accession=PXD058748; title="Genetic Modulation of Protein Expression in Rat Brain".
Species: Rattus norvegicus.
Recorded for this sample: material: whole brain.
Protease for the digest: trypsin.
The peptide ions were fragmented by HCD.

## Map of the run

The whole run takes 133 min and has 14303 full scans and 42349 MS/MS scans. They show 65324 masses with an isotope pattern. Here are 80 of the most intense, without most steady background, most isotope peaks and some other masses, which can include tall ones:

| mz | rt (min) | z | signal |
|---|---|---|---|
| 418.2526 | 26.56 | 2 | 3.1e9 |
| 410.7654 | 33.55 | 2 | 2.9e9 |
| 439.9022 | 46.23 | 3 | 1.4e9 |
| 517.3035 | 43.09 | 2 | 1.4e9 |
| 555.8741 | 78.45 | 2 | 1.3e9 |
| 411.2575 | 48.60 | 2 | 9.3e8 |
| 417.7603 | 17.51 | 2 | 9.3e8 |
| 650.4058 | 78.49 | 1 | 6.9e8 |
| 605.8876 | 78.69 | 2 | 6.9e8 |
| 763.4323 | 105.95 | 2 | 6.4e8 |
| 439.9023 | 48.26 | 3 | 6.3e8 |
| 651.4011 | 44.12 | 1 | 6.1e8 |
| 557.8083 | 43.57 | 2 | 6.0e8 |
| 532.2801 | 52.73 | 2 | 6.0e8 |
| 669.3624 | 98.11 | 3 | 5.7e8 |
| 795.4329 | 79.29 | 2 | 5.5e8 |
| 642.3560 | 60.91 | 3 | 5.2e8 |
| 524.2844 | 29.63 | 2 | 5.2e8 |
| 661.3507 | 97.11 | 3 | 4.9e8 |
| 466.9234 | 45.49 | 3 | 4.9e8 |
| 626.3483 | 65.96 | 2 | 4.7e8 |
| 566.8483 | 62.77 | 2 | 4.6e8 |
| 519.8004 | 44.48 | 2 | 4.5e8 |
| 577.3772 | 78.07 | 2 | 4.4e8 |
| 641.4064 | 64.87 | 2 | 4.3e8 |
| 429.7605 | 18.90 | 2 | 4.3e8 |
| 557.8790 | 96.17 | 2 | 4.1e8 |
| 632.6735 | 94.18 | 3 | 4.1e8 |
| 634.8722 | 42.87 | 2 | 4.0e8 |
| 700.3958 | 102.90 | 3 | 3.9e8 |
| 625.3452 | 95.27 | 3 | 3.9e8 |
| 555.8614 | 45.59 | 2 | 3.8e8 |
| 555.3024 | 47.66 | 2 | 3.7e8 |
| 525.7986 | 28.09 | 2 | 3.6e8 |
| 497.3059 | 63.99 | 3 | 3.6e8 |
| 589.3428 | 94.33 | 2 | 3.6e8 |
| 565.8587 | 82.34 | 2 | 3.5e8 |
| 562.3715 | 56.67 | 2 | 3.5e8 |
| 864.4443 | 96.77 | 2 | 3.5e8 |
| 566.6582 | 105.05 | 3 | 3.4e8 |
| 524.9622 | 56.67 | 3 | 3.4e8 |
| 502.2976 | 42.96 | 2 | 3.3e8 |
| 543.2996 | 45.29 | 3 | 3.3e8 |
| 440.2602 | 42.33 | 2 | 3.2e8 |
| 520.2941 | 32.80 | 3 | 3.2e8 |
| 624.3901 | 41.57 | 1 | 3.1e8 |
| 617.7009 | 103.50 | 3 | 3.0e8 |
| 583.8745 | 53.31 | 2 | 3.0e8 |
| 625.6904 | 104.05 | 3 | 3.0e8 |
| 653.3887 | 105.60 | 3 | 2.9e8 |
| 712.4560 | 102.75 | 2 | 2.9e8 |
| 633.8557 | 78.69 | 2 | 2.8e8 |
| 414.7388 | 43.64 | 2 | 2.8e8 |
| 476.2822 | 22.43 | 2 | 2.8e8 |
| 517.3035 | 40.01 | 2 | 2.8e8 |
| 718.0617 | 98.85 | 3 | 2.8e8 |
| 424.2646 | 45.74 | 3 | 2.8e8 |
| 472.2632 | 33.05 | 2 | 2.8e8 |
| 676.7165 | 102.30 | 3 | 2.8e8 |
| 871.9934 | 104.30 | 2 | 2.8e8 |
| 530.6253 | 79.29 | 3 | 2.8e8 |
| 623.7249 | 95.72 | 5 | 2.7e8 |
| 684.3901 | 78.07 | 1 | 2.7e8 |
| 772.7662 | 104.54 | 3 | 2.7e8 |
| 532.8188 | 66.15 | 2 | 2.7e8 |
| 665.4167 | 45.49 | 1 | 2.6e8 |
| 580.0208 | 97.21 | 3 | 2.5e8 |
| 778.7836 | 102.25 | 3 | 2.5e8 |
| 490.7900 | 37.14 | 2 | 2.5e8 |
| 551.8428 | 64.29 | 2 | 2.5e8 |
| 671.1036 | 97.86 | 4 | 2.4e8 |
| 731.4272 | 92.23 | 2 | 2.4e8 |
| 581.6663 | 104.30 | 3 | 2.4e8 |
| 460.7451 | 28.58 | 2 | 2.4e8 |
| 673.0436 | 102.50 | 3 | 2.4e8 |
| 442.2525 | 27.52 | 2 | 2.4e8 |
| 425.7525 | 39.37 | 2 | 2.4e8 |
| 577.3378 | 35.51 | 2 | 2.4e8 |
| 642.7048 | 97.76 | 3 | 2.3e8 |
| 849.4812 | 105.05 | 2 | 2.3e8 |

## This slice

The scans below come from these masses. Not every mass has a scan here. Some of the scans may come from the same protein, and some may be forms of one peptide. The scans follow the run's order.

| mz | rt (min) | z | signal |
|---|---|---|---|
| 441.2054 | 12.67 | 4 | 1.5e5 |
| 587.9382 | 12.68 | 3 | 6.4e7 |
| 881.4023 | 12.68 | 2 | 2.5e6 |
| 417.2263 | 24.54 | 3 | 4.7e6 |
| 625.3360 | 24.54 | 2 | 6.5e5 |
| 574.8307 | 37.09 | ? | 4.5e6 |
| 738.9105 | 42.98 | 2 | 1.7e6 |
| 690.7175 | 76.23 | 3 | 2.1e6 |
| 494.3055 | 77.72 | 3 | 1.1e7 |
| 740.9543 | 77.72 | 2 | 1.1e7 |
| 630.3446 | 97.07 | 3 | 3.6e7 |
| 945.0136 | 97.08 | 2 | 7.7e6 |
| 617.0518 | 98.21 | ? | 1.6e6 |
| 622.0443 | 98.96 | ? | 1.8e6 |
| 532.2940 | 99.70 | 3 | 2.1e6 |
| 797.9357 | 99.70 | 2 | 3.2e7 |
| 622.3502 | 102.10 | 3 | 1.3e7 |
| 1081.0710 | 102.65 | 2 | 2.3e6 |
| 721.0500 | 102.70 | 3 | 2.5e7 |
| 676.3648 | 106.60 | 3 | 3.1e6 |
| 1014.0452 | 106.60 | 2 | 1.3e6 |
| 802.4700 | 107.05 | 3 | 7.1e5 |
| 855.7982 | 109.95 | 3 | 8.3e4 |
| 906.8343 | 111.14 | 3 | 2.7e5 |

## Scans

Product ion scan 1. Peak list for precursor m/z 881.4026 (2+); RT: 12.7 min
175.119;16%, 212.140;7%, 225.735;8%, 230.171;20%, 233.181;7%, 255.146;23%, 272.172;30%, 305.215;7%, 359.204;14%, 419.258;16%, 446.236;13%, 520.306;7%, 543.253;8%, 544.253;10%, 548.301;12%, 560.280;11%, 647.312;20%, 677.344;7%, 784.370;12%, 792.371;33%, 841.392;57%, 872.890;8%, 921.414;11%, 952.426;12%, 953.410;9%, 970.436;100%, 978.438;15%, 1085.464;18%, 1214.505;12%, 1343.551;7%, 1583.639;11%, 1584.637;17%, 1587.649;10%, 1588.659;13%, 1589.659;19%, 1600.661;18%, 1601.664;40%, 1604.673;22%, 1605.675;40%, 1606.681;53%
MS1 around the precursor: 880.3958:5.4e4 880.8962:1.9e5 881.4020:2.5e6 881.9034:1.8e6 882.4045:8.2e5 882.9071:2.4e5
Ion assignments: y1+ 175.119 | y2-NH3+ 255.146 | y2+ 272.172 | cleaved tag 305.215 | y3+ 359.204 | b1+ 419.258 | y4+ 446.236 | a2+ 520.306 | y5-NH3+ 543.253 | b2+ 548.301 | y5+ 560.280 | y6+ 647.312 | b3+ 677.344 | y7+ 784.370 | b4+ 792.371 | y8+ 841.392 | precursor-NH3++ 872.890 | b5+ 921.414 | y9-H2O+ 952.426 | y9-NH3+ 953.410 | y9+ 970.436 | b6+ 978.438 | y10+ 1085.464 | y11+ 1214.505 | y12+ 1343.551
Rank 1: [TMTpro]-NEEDEGHSNSSPR (confidence 99%)

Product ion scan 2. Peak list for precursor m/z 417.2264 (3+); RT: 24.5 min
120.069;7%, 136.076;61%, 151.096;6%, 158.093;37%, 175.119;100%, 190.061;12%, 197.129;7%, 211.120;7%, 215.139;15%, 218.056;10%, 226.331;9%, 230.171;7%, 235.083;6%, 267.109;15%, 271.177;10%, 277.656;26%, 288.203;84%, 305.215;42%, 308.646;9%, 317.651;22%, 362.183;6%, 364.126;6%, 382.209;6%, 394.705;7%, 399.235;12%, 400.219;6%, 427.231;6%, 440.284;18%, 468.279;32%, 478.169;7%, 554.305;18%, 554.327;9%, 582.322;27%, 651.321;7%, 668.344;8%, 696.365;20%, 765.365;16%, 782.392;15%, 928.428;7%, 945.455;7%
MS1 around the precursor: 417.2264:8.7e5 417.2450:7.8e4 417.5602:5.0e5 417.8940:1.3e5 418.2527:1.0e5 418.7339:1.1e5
Ion assignments: Y immonium 136.076 | y1-NH3+ 158.093 | y1+ 175.119 | internal-HE 267.109 | y2-NH3+ 271.177 | y4++ 277.656 | y2+ 288.203 | cleaved tag 305.215 | y3-H2O+ 399.235 | y3-NH3+ 400.219 | a1+ 440.284 | b1+ 468.279 | y4+ 554.305 | a2+ 554.327 | b2+ 582.322 | y5-NH3+ 651.321 | y5+ 668.344 | b3+ 696.365 | y6-NH3+ 765.365 | y6+ 782.392
Rank 1: [TMTpro]-YNNHEIR (confidence 95%)

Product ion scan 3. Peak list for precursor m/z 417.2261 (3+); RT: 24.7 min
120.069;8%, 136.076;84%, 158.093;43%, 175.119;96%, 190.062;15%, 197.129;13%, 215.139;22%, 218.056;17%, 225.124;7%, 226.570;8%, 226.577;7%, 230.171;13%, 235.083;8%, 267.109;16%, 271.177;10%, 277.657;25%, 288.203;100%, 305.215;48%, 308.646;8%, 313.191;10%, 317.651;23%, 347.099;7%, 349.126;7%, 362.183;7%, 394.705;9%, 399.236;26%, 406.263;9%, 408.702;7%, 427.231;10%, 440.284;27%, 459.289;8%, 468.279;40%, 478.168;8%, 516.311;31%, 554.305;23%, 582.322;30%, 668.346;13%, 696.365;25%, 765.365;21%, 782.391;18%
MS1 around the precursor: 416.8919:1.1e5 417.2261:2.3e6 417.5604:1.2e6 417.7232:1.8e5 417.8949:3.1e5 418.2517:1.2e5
Same precursor as scan 2 and at about the same time. Recurring here: scan 2's b2+, b3+, y1+, y2+, y4+, y4++, y5+ and y6+.
Ion assignments: Y immonium 136.076 | y1-NH3+ 158.093 | y1+ 175.119 | internal-HE 267.109 | y2-NH3+ 271.177 | y4++ 277.657 | y2+ 288.203 | cleaved tag 305.215 | y3-H2O+ 399.236 | b4-NH3++ 408.702 | a1+ 440.284 | b1+ 468.279 | y4+ 554.305 | b2+ 582.322 | y5+ 668.346 | b3+ 696.365 | y6-NH3+ 765.365 | y6+ 782.391
Rank 1: [TMTpro]-YNNHEIR (confidence 98%)

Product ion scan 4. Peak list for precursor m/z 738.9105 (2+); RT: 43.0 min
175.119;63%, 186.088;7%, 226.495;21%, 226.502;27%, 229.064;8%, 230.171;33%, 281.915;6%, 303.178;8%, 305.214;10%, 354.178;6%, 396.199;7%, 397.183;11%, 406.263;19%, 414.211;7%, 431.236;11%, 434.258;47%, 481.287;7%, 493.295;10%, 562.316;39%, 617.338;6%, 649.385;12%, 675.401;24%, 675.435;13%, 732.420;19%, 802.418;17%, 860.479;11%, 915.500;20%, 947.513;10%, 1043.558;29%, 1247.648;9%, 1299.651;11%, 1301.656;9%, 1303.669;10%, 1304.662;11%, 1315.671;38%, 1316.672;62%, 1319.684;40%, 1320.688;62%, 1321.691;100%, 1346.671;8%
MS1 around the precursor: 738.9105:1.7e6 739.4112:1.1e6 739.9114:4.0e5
Ion assignments: y1+ 175.119 | y2+ 303.178 | cleaved tag 305.214 | a1+ 406.263 | y3-NH3+ 414.211 | y3+ 431.236 | b1+ 434.258 | b2+ 562.316 | y5+ 617.338 | b3+ 675.401 | b4+ 732.420 | y7+ 802.418 | b5+ 860.479 | y8+ 915.500 | b6+ 947.513 | y9+ 1043.558
Rank 1: [TMTpro]-EQLGQSVQQR (confidence 99%)

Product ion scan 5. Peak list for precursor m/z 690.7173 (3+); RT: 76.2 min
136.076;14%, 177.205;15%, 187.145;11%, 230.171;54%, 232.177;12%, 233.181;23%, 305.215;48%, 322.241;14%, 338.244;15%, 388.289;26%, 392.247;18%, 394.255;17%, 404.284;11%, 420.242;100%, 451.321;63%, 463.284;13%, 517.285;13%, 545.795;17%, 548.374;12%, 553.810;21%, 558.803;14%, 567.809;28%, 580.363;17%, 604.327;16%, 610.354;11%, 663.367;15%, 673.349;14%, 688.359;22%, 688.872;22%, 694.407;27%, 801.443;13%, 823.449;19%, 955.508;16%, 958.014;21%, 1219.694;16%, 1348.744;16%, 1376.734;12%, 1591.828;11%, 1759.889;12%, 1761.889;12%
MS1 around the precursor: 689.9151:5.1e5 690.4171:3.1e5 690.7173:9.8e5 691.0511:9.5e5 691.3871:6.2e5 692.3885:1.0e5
Ion assignments: cleaved tag 305.215 | a1+ 392.247 | b1+ 420.242 | y1+ 451.321 | b6++ 517.285 | b7-H2O++ 558.803 | b7++ 567.809 | y2+ 580.363 | b3-NH3+ 688.359 | b9++ 688.872 | y3+ 694.407 | b4-NH3+ 801.443 | y4+ 823.449 | a9+ 1348.744 | b9+ 1376.734
Rank 1: [TMTpro]-DRELSQTLENEK[TMTpro] (confidence 99%)

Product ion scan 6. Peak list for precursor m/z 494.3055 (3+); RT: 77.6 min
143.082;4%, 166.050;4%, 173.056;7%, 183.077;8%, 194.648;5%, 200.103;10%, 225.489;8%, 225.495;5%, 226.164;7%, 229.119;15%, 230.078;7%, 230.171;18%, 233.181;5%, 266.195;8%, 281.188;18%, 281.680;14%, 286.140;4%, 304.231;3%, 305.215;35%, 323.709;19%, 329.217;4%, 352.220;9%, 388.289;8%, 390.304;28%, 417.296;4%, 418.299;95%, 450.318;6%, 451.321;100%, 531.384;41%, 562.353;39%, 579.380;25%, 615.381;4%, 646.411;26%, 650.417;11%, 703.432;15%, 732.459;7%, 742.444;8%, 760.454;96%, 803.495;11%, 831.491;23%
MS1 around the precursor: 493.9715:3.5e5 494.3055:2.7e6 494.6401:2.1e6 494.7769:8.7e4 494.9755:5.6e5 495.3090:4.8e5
Ion assignments: internal-AA 143.082 | internal-DG 173.056 | internal-AQ 200.103 | y1++ 226.164 | internal-ID 229.119 | internal-DGG 230.078 | y2-NH3++ 281.680 | internal-IDG 286.140 | cleaved tag 305.215 | a1+ 390.304 | b1+ 418.299 | y1+ 451.321 | b2+ 531.384 | y2-NH3+ 562.353 | y2+ 579.380 | b3+ 646.411 | y3+ 650.417 | b4+ 703.432 | a5+ 732.459 | b5-H2O+ 742.444 | b5+ 760.454 | a6+ 803.495 | b6+ 831.491
Rank 1: [TMTpro]-IIDGGAAQK[TMTpro] (confidence 99%)

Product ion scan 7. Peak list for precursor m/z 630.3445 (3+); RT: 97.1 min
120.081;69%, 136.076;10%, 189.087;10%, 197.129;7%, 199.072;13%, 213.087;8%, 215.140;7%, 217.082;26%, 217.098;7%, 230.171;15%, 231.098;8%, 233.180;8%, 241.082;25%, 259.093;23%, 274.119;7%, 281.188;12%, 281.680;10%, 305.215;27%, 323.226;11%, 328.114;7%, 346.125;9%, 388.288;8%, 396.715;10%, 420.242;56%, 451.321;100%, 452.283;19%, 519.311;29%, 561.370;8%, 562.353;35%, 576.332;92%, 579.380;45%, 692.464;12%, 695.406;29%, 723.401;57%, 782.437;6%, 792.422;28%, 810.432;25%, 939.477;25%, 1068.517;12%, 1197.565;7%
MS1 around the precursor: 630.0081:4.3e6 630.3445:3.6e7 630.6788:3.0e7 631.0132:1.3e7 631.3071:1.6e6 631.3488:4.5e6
Ion assignments: F immonium 120.081 | internal-SE-CO 189.087 | internal-SE-H2O 199.072 | internal-SE 217.082 | internal-EE-CO 231.098 | internal-EE-H2O 241.082 | internal-EE 259.093 | y2-NH3++ 281.680 | cleaved tag 305.215 | internal-SEE-H2O 328.114 | internal-SEE 346.125 | b1+ 420.242 | y1+ 451.321 | b2+ 519.311 | y2-H2O+ 561.370 | y2-NH3+ 562.353 | b3+ 576.332 | y2+ 579.380 | y3+ 692.464 | a4+ 695.406 | b4+ 723.401 | a5+ 782.437 | b5-H2O+ 792.422 | b5+ 810.432 | b6+ 939.477 | b7+ 1068.517 | b8+ 1197.565
Rank 1: [TMTpro]-DVGFSEEELQK[TMTpro] (confidence 99%)

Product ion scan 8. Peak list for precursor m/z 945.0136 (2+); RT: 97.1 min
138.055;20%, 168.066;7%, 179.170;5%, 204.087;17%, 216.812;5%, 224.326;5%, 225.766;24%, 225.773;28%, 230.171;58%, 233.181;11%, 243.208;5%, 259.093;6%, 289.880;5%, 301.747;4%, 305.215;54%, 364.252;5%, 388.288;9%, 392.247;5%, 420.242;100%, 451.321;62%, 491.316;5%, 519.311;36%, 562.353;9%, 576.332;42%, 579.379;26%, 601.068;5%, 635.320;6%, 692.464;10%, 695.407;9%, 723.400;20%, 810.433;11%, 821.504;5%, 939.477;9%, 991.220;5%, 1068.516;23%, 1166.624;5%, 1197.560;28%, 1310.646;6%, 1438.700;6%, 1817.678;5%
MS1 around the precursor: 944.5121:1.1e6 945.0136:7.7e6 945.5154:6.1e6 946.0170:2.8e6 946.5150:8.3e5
Same neutral mass as scan 7, at another charge and at about the same time. The peaks in common include scan 7's b4+, b5+, b6+, b7+, b8+, y1+, y2+ and y3+.
Ion assignments: internal-EE 259.093 | cleaved tag 305.215 | a1+ 392.247 | b1+ 420.242 | y1+ 451.321 | a2+ 491.316 | b2+ 519.311 | y2-NH3+ 562.353 | b3+ 576.332 | y2+ 579.379 | y3+ 692.464 | a4+ 695.407 | b4+ 723.400 | b5+ 810.433 | y4+ 821.504 | b6+ 939.477 | b7+ 1068.516 | y7+ 1166.624 | b8+ 1197.560 | b9+ 1310.646 | b10+ 1438.700
Rank 1: [TMTpro]-DVGFSEEELQK[TMTpro] (confidence 99%)

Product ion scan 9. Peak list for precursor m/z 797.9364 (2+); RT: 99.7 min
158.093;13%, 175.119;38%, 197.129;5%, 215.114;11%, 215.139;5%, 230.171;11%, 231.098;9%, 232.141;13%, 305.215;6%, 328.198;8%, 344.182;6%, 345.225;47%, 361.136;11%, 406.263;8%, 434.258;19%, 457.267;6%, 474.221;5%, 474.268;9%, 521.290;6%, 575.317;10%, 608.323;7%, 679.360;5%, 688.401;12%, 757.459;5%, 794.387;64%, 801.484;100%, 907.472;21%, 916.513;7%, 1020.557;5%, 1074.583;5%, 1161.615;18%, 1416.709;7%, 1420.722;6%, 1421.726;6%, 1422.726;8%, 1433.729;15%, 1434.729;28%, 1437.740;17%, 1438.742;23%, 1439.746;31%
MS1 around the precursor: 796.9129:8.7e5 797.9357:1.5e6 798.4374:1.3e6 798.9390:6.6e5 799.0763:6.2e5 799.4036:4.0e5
Ion assignments: y1-NH3+ 158.093 | y1+ 175.119 | internal-LT-H2O 197.129 | y2-NH3+ 215.114 | internal-LT 215.139 | internal-TE 231.098 | y2+ 232.141 | cleaved tag 305.215 | y3-NH3+ 328.198 | internal-LTE 344.182 | y3+ 345.225 | internal-SSAD 361.136 | a1+ 406.263 | b1+ 434.258 | internal-ILTE 457.267 | y4+ 474.268 | b2+ 521.290 | y5+ 575.317 | b3+ 608.323 | b4+ 679.360 | y6+ 688.401 | b5+ 794.387 | y7+ 801.484 | b6+ 907.472 | y8+ 916.513 | b7+ 1020.557 | y10+ 1074.583 | y11+ 1161.615
Rank 1: [TMTpro]-ESSADILTEIGR (confidence 99%)

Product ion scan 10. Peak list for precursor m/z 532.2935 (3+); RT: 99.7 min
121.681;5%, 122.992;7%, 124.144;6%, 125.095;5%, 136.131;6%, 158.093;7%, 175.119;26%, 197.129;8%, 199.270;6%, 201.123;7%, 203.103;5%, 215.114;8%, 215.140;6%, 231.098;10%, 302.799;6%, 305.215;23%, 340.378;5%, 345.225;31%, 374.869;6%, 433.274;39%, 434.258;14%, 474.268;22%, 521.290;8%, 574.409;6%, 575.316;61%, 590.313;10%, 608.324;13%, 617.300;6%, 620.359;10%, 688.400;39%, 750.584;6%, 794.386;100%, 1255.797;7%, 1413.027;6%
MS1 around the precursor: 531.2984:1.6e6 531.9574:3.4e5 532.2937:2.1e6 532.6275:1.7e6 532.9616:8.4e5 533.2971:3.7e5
The same neutral mass as scan 9, at another charge and at about the same time. The peaks in common include scan 9's b2+, b3+, b5+, y1+, y3+, y4+, y5+ and y6+.
Ion assignments: y1-NH3+ 158.093 | y1+ 175.119 | internal-LT-H2O 197.129 | internal-TE-CO 203.103 | y2-NH3+ 215.114 | internal-LT 215.140 | internal-TE 231.098 | cleaved tag 305.215 | y3+ 345.225 | b1+ 434.258 | y4+ 474.268 | b2+ 521.290 | y5+ 575.316 | b3-H2O+ 590.313 | b3+ 608.324 | y6+ 688.400 | b5+ 794.386
Rank 1: [TMTpro]-ESSADILTEIGR (confidence 99%)

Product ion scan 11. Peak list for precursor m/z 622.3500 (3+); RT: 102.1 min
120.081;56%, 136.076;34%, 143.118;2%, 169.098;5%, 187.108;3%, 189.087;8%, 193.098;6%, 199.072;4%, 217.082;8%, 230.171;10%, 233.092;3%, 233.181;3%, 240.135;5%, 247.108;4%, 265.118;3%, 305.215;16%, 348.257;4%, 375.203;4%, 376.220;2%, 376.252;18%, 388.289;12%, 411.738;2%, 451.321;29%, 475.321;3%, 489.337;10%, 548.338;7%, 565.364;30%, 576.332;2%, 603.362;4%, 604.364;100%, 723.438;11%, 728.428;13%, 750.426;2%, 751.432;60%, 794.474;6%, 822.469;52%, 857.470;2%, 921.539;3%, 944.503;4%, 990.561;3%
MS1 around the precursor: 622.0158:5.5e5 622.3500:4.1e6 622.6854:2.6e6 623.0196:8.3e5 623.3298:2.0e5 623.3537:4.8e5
Ion assignments: F immonium 120.081 | Y immonium 136.076 | internal-VS-H2O 169.098 | internal-VS 187.108 | internal-SE-CO 189.087 | internal-SE-H2O 199.072 | internal-SE 217.082 | cleaved tag 305.215 | a1+ 348.257 | b1+ 376.252 | y1+ 451.321 | b2+ 489.337 | y2-NH3+ 548.338 | y2+ 565.364 | b3+ 604.364 | a4+ 723.438 | y3+ 728.428 | b4+ 751.432 | a5+ 794.474 | b5+ 822.469 | y4+ 857.470 | b6+ 921.539 | y5+ 944.503 | b7-H2O+ 990.561
Rank 1: [TMTpro]-ALDFAVSEYNK[TMTpro] (confidence 99%)

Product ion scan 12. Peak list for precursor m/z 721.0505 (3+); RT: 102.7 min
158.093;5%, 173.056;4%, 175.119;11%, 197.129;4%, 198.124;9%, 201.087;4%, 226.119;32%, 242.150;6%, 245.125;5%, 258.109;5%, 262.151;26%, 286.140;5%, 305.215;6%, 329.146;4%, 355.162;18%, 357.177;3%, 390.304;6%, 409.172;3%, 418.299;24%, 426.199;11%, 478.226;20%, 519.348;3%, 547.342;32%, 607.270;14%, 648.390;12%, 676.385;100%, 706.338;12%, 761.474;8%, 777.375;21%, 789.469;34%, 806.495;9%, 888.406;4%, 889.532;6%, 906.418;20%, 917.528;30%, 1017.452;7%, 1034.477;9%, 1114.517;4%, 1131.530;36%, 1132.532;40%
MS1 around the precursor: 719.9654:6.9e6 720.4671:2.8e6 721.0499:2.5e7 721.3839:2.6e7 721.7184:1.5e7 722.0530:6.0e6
Ion assignments: y1-NH3+ 158.093 | y1+ 175.119 | internal-PQ-CO 198.124 | internal-EA 201.087 | internal-PQ 226.119 | internal-LQ 242.150 | y2-NH3+ 245.125 | internal-QE 258.109 | y2+ 262.151 | cleaved tag 305.215 | internal-QEA 329.146 | internal-PQE 355.162 | a1+ 390.304 | b1+ 418.299 | internal-PQEA 426.199 | y4+ 478.226 | a2+ 519.348 | b2+ 547.342 | y5+ 607.270 | a3+ 648.390 | b3+ 676.385 | y6+ 706.338 | a4+ 761.474 | y7+ 777.375 | b4+ 789.469 | y8-H2O+ 888.406 | a5+ 889.532 | y8+ 906.418 | b5+ 917.528 | y9-NH3+ 1017.452 | y9+ 1034.477 | y10+ 1131.530 | y10+ M+1 1132.532
Rank 1: [TMTpro]-LEELQLPQEAVESESR (confidence 99%)

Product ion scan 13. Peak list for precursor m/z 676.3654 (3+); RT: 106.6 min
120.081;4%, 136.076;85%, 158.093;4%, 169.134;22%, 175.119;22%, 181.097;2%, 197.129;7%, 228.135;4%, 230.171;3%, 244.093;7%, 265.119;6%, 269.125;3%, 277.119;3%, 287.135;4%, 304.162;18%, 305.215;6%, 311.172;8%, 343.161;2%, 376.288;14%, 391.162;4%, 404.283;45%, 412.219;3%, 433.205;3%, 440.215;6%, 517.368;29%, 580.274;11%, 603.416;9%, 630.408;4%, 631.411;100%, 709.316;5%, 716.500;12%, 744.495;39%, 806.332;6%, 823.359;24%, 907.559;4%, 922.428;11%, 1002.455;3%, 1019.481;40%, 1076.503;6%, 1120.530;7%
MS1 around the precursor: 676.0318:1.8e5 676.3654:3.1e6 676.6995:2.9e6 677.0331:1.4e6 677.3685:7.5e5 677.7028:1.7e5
Ion assignments: F immonium 120.081 | Y immonium 136.076 | y1-NH3+ 158.093 | internal-PV-CO 169.134 | y1+ 175.119 | internal-PV 197.129 | internal-LN 228.135 | internal-NE 244.093 | internal-YT 265.119 | internal-EF 277.119 | y2-NH3+ 287.135 | y2+ 304.162 | cleaved tag 305.215 | internal-PVN 311.172 | internal-VNE 343.161 | a1+ 376.288 | internal-NEF 391.162 | b1+ 404.283 | internal-TPVN 412.219 | y3+ 433.205 | internal-PVNE 440.215 | b2+ 517.368 | y4+ 580.274 | a3+ 603.416 | b3+ 631.411 | y5+ 709.316 | a4+ 716.500 | b4+ 744.495 | y6-NH3+ 806.332 | y6+ 823.359 | b5+ 907.559 | y7+ 922.428 | y8-NH3+ 1002.455 | y8+ 1019.481 | y9+ 1120.530
Rank 1: [TMTpro]-VLNLYTPVNEFEER (confidence 99%)

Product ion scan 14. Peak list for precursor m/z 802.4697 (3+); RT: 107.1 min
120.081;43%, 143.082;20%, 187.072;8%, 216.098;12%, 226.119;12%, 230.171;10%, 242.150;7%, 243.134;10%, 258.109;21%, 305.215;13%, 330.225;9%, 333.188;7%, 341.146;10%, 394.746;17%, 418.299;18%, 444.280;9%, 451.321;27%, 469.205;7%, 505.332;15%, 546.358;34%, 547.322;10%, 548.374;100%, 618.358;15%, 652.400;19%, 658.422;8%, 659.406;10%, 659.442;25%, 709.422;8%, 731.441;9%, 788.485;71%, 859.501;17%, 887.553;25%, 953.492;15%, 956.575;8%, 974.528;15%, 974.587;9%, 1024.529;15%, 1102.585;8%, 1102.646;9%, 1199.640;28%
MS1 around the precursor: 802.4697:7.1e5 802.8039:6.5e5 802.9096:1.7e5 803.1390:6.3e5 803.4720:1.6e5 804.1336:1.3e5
Ion assignments: internal-EG 187.072 | internal-SQ 216.098 | internal-QP 226.119 | internal-QL 242.150 | internal-LE 243.134 | cleaved tag 305.215 | b1+ 418.299 | y1+ 451.321 | b2+ 546.358 | y2+ 548.374 | y3-H2O+ 658.422 | y3-NH3+ 659.406 | b3+ 659.442 | b4+ 788.485 | b5+ 887.553 | b6-H2O+ 956.575 | b6+ 974.587 | b7+ 1102.646
Rank 1: [TMTpro]-LQLEVSQLEGSLQQPK[TMTpro] (confidence 99%)

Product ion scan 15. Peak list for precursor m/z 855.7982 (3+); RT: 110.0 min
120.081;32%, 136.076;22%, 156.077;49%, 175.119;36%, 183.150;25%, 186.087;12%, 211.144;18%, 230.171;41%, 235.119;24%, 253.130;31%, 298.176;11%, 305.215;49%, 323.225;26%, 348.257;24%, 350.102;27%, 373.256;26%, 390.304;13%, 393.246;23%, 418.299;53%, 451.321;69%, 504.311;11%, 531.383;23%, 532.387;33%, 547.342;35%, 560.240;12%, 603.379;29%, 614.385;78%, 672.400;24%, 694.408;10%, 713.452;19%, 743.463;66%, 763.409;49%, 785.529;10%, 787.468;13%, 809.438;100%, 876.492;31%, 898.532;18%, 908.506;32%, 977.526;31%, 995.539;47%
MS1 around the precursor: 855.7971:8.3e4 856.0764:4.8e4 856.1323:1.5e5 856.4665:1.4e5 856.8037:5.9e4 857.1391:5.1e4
Ion assignments: F immonium 120.081 | Y immonium 136.076 | internal-PL-CO 183.150 | internal-GQ 186.087 | internal-PL 211.144 | internal-SPL 298.176 | cleaved tag 305.215 | internal-SM[Oxidation]D 350.102 | a1+ 390.304 | b1+ 418.299 | y1+ 451.321 | b2+ 547.342 | internal-PLSM[Oxidation]D 560.240 | y2+ 614.385 | b3+ 694.408 | y3+ 713.452 | b4+ 809.438 | y5+ 898.532 | b5+ 908.506 | b6-H2O+ 977.526 | b6+ 995.539
Rank 1: [TMTpro]-LEFDVSPLSM[Oxidation]DIGQVYK[TMTpro] (confidence 99%)

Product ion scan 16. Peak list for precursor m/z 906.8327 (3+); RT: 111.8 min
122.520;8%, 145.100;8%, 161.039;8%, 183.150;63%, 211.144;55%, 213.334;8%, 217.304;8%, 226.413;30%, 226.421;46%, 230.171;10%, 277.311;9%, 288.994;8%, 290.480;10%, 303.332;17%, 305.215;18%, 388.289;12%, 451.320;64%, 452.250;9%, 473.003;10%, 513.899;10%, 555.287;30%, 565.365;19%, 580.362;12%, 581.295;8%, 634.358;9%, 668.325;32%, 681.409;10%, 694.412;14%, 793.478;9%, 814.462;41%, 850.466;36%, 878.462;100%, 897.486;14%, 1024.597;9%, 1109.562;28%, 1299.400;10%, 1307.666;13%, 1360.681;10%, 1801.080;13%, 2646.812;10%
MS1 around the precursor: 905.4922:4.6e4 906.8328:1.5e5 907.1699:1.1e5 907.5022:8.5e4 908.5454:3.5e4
Ion assignments: cleaved tag 305.215 | y1+ 451.320 | b1+ 452.250 | y7++ 555.287 | y2+ 580.362 | b2+ 581.295 | b3+ 668.325 | y3+ 681.409 | b5-CH4SO+ 814.462 | a5+ 850.466 | b5+ 878.462 | y5+ 897.486 | b7-CH4SO+ 1024.597 | y7+ 1109.562 | y9+ 1307.666
Rank 1: [TMTpro]-M[Oxidation]ESPIPILPLPTPDSETEK[TMTpro] (confidence 99%)

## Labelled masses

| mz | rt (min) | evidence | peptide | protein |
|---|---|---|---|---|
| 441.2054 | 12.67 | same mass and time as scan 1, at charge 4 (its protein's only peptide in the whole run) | [TMTpro]-NEEDEGHSNSSPR | Hnrnpd (rests on one peptide) |
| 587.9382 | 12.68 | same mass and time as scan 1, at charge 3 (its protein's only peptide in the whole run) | [TMTpro]-NEEDEGHSNSSPR | Hnrnpd (rests on one peptide) |
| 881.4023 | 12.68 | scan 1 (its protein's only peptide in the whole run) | [TMTpro]-NEEDEGHSNSSPR | Hnrnpd (rests on one peptide) |
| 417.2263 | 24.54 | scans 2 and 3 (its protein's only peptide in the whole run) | [TMTpro]-YNNHEIR | Syncrip (rests on one peptide) |
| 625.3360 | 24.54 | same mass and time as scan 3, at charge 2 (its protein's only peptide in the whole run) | [TMTpro]-YNNHEIR | Syncrip (rests on one peptide) |
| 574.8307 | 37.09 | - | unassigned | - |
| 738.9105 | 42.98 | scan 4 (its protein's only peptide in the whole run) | [TMTpro]-EQLGQSVQQR | Similar to novel protein (Predicted) (A6JZ06) (rests on one peptide) |
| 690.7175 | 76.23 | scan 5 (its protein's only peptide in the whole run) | [TMTpro]-DRELSQTLENEK[TMTpro] | Golgb1 (rests on one peptide) |
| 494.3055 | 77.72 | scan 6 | [TMTpro]-IIDGGAAQK[TMTpro] | Dlg2 |
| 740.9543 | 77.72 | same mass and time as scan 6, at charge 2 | [TMTpro]-IIDGGAAQK[TMTpro] | Dlg2 |
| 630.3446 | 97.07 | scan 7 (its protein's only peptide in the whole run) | [TMTpro]-DVGFSEEELQK[TMTpro] | Rilpl1 (rests on one peptide) |
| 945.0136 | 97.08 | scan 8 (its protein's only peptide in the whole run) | [TMTpro]-DVGFSEEELQK[TMTpro] | Rilpl1 (rests on one peptide) |
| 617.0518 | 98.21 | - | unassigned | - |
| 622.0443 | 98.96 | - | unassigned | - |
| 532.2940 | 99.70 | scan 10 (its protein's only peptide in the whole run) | [TMTpro]-ESSADILTEIGR | Tmem109 (rests on one peptide) |
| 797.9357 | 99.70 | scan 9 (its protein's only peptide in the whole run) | [TMTpro]-ESSADILTEIGR | Tmem109 (rests on one peptide) |
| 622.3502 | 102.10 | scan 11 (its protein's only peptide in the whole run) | [TMTpro]-ALDFAVSEYNK[TMTpro] | Cst3 (rests on one peptide) |
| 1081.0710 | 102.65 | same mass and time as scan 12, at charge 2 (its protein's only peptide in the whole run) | [TMTpro]-LEELQLPQEAVESESR | Bcan (rests on one peptide) |
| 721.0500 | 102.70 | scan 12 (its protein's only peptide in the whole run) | [TMTpro]-LEELQLPQEAVESESR | Bcan (rests on one peptide) |
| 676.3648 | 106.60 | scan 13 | [TMTpro]-VLNLYTPVNEFEER | Myo5a |
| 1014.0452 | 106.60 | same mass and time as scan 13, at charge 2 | [TMTpro]-VLNLYTPVNEFEER | Myo5a |
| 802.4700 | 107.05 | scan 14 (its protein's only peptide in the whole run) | [TMTpro]-LQLEVSQLEGSLQQPK[TMTpro] | Smg5 (rests on one peptide) |
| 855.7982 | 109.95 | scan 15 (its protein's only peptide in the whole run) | [TMTpro]-LEFDVSPLSM[Oxidation]DIGQVYK[TMTpro] | Aasdhppt (rests on one peptide) |
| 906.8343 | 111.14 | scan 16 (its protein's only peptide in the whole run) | [TMTpro]-M[Oxidation]ESPIPILPLPTPDSETEK[TMTpro] | Septin5 (rests on one peptide) |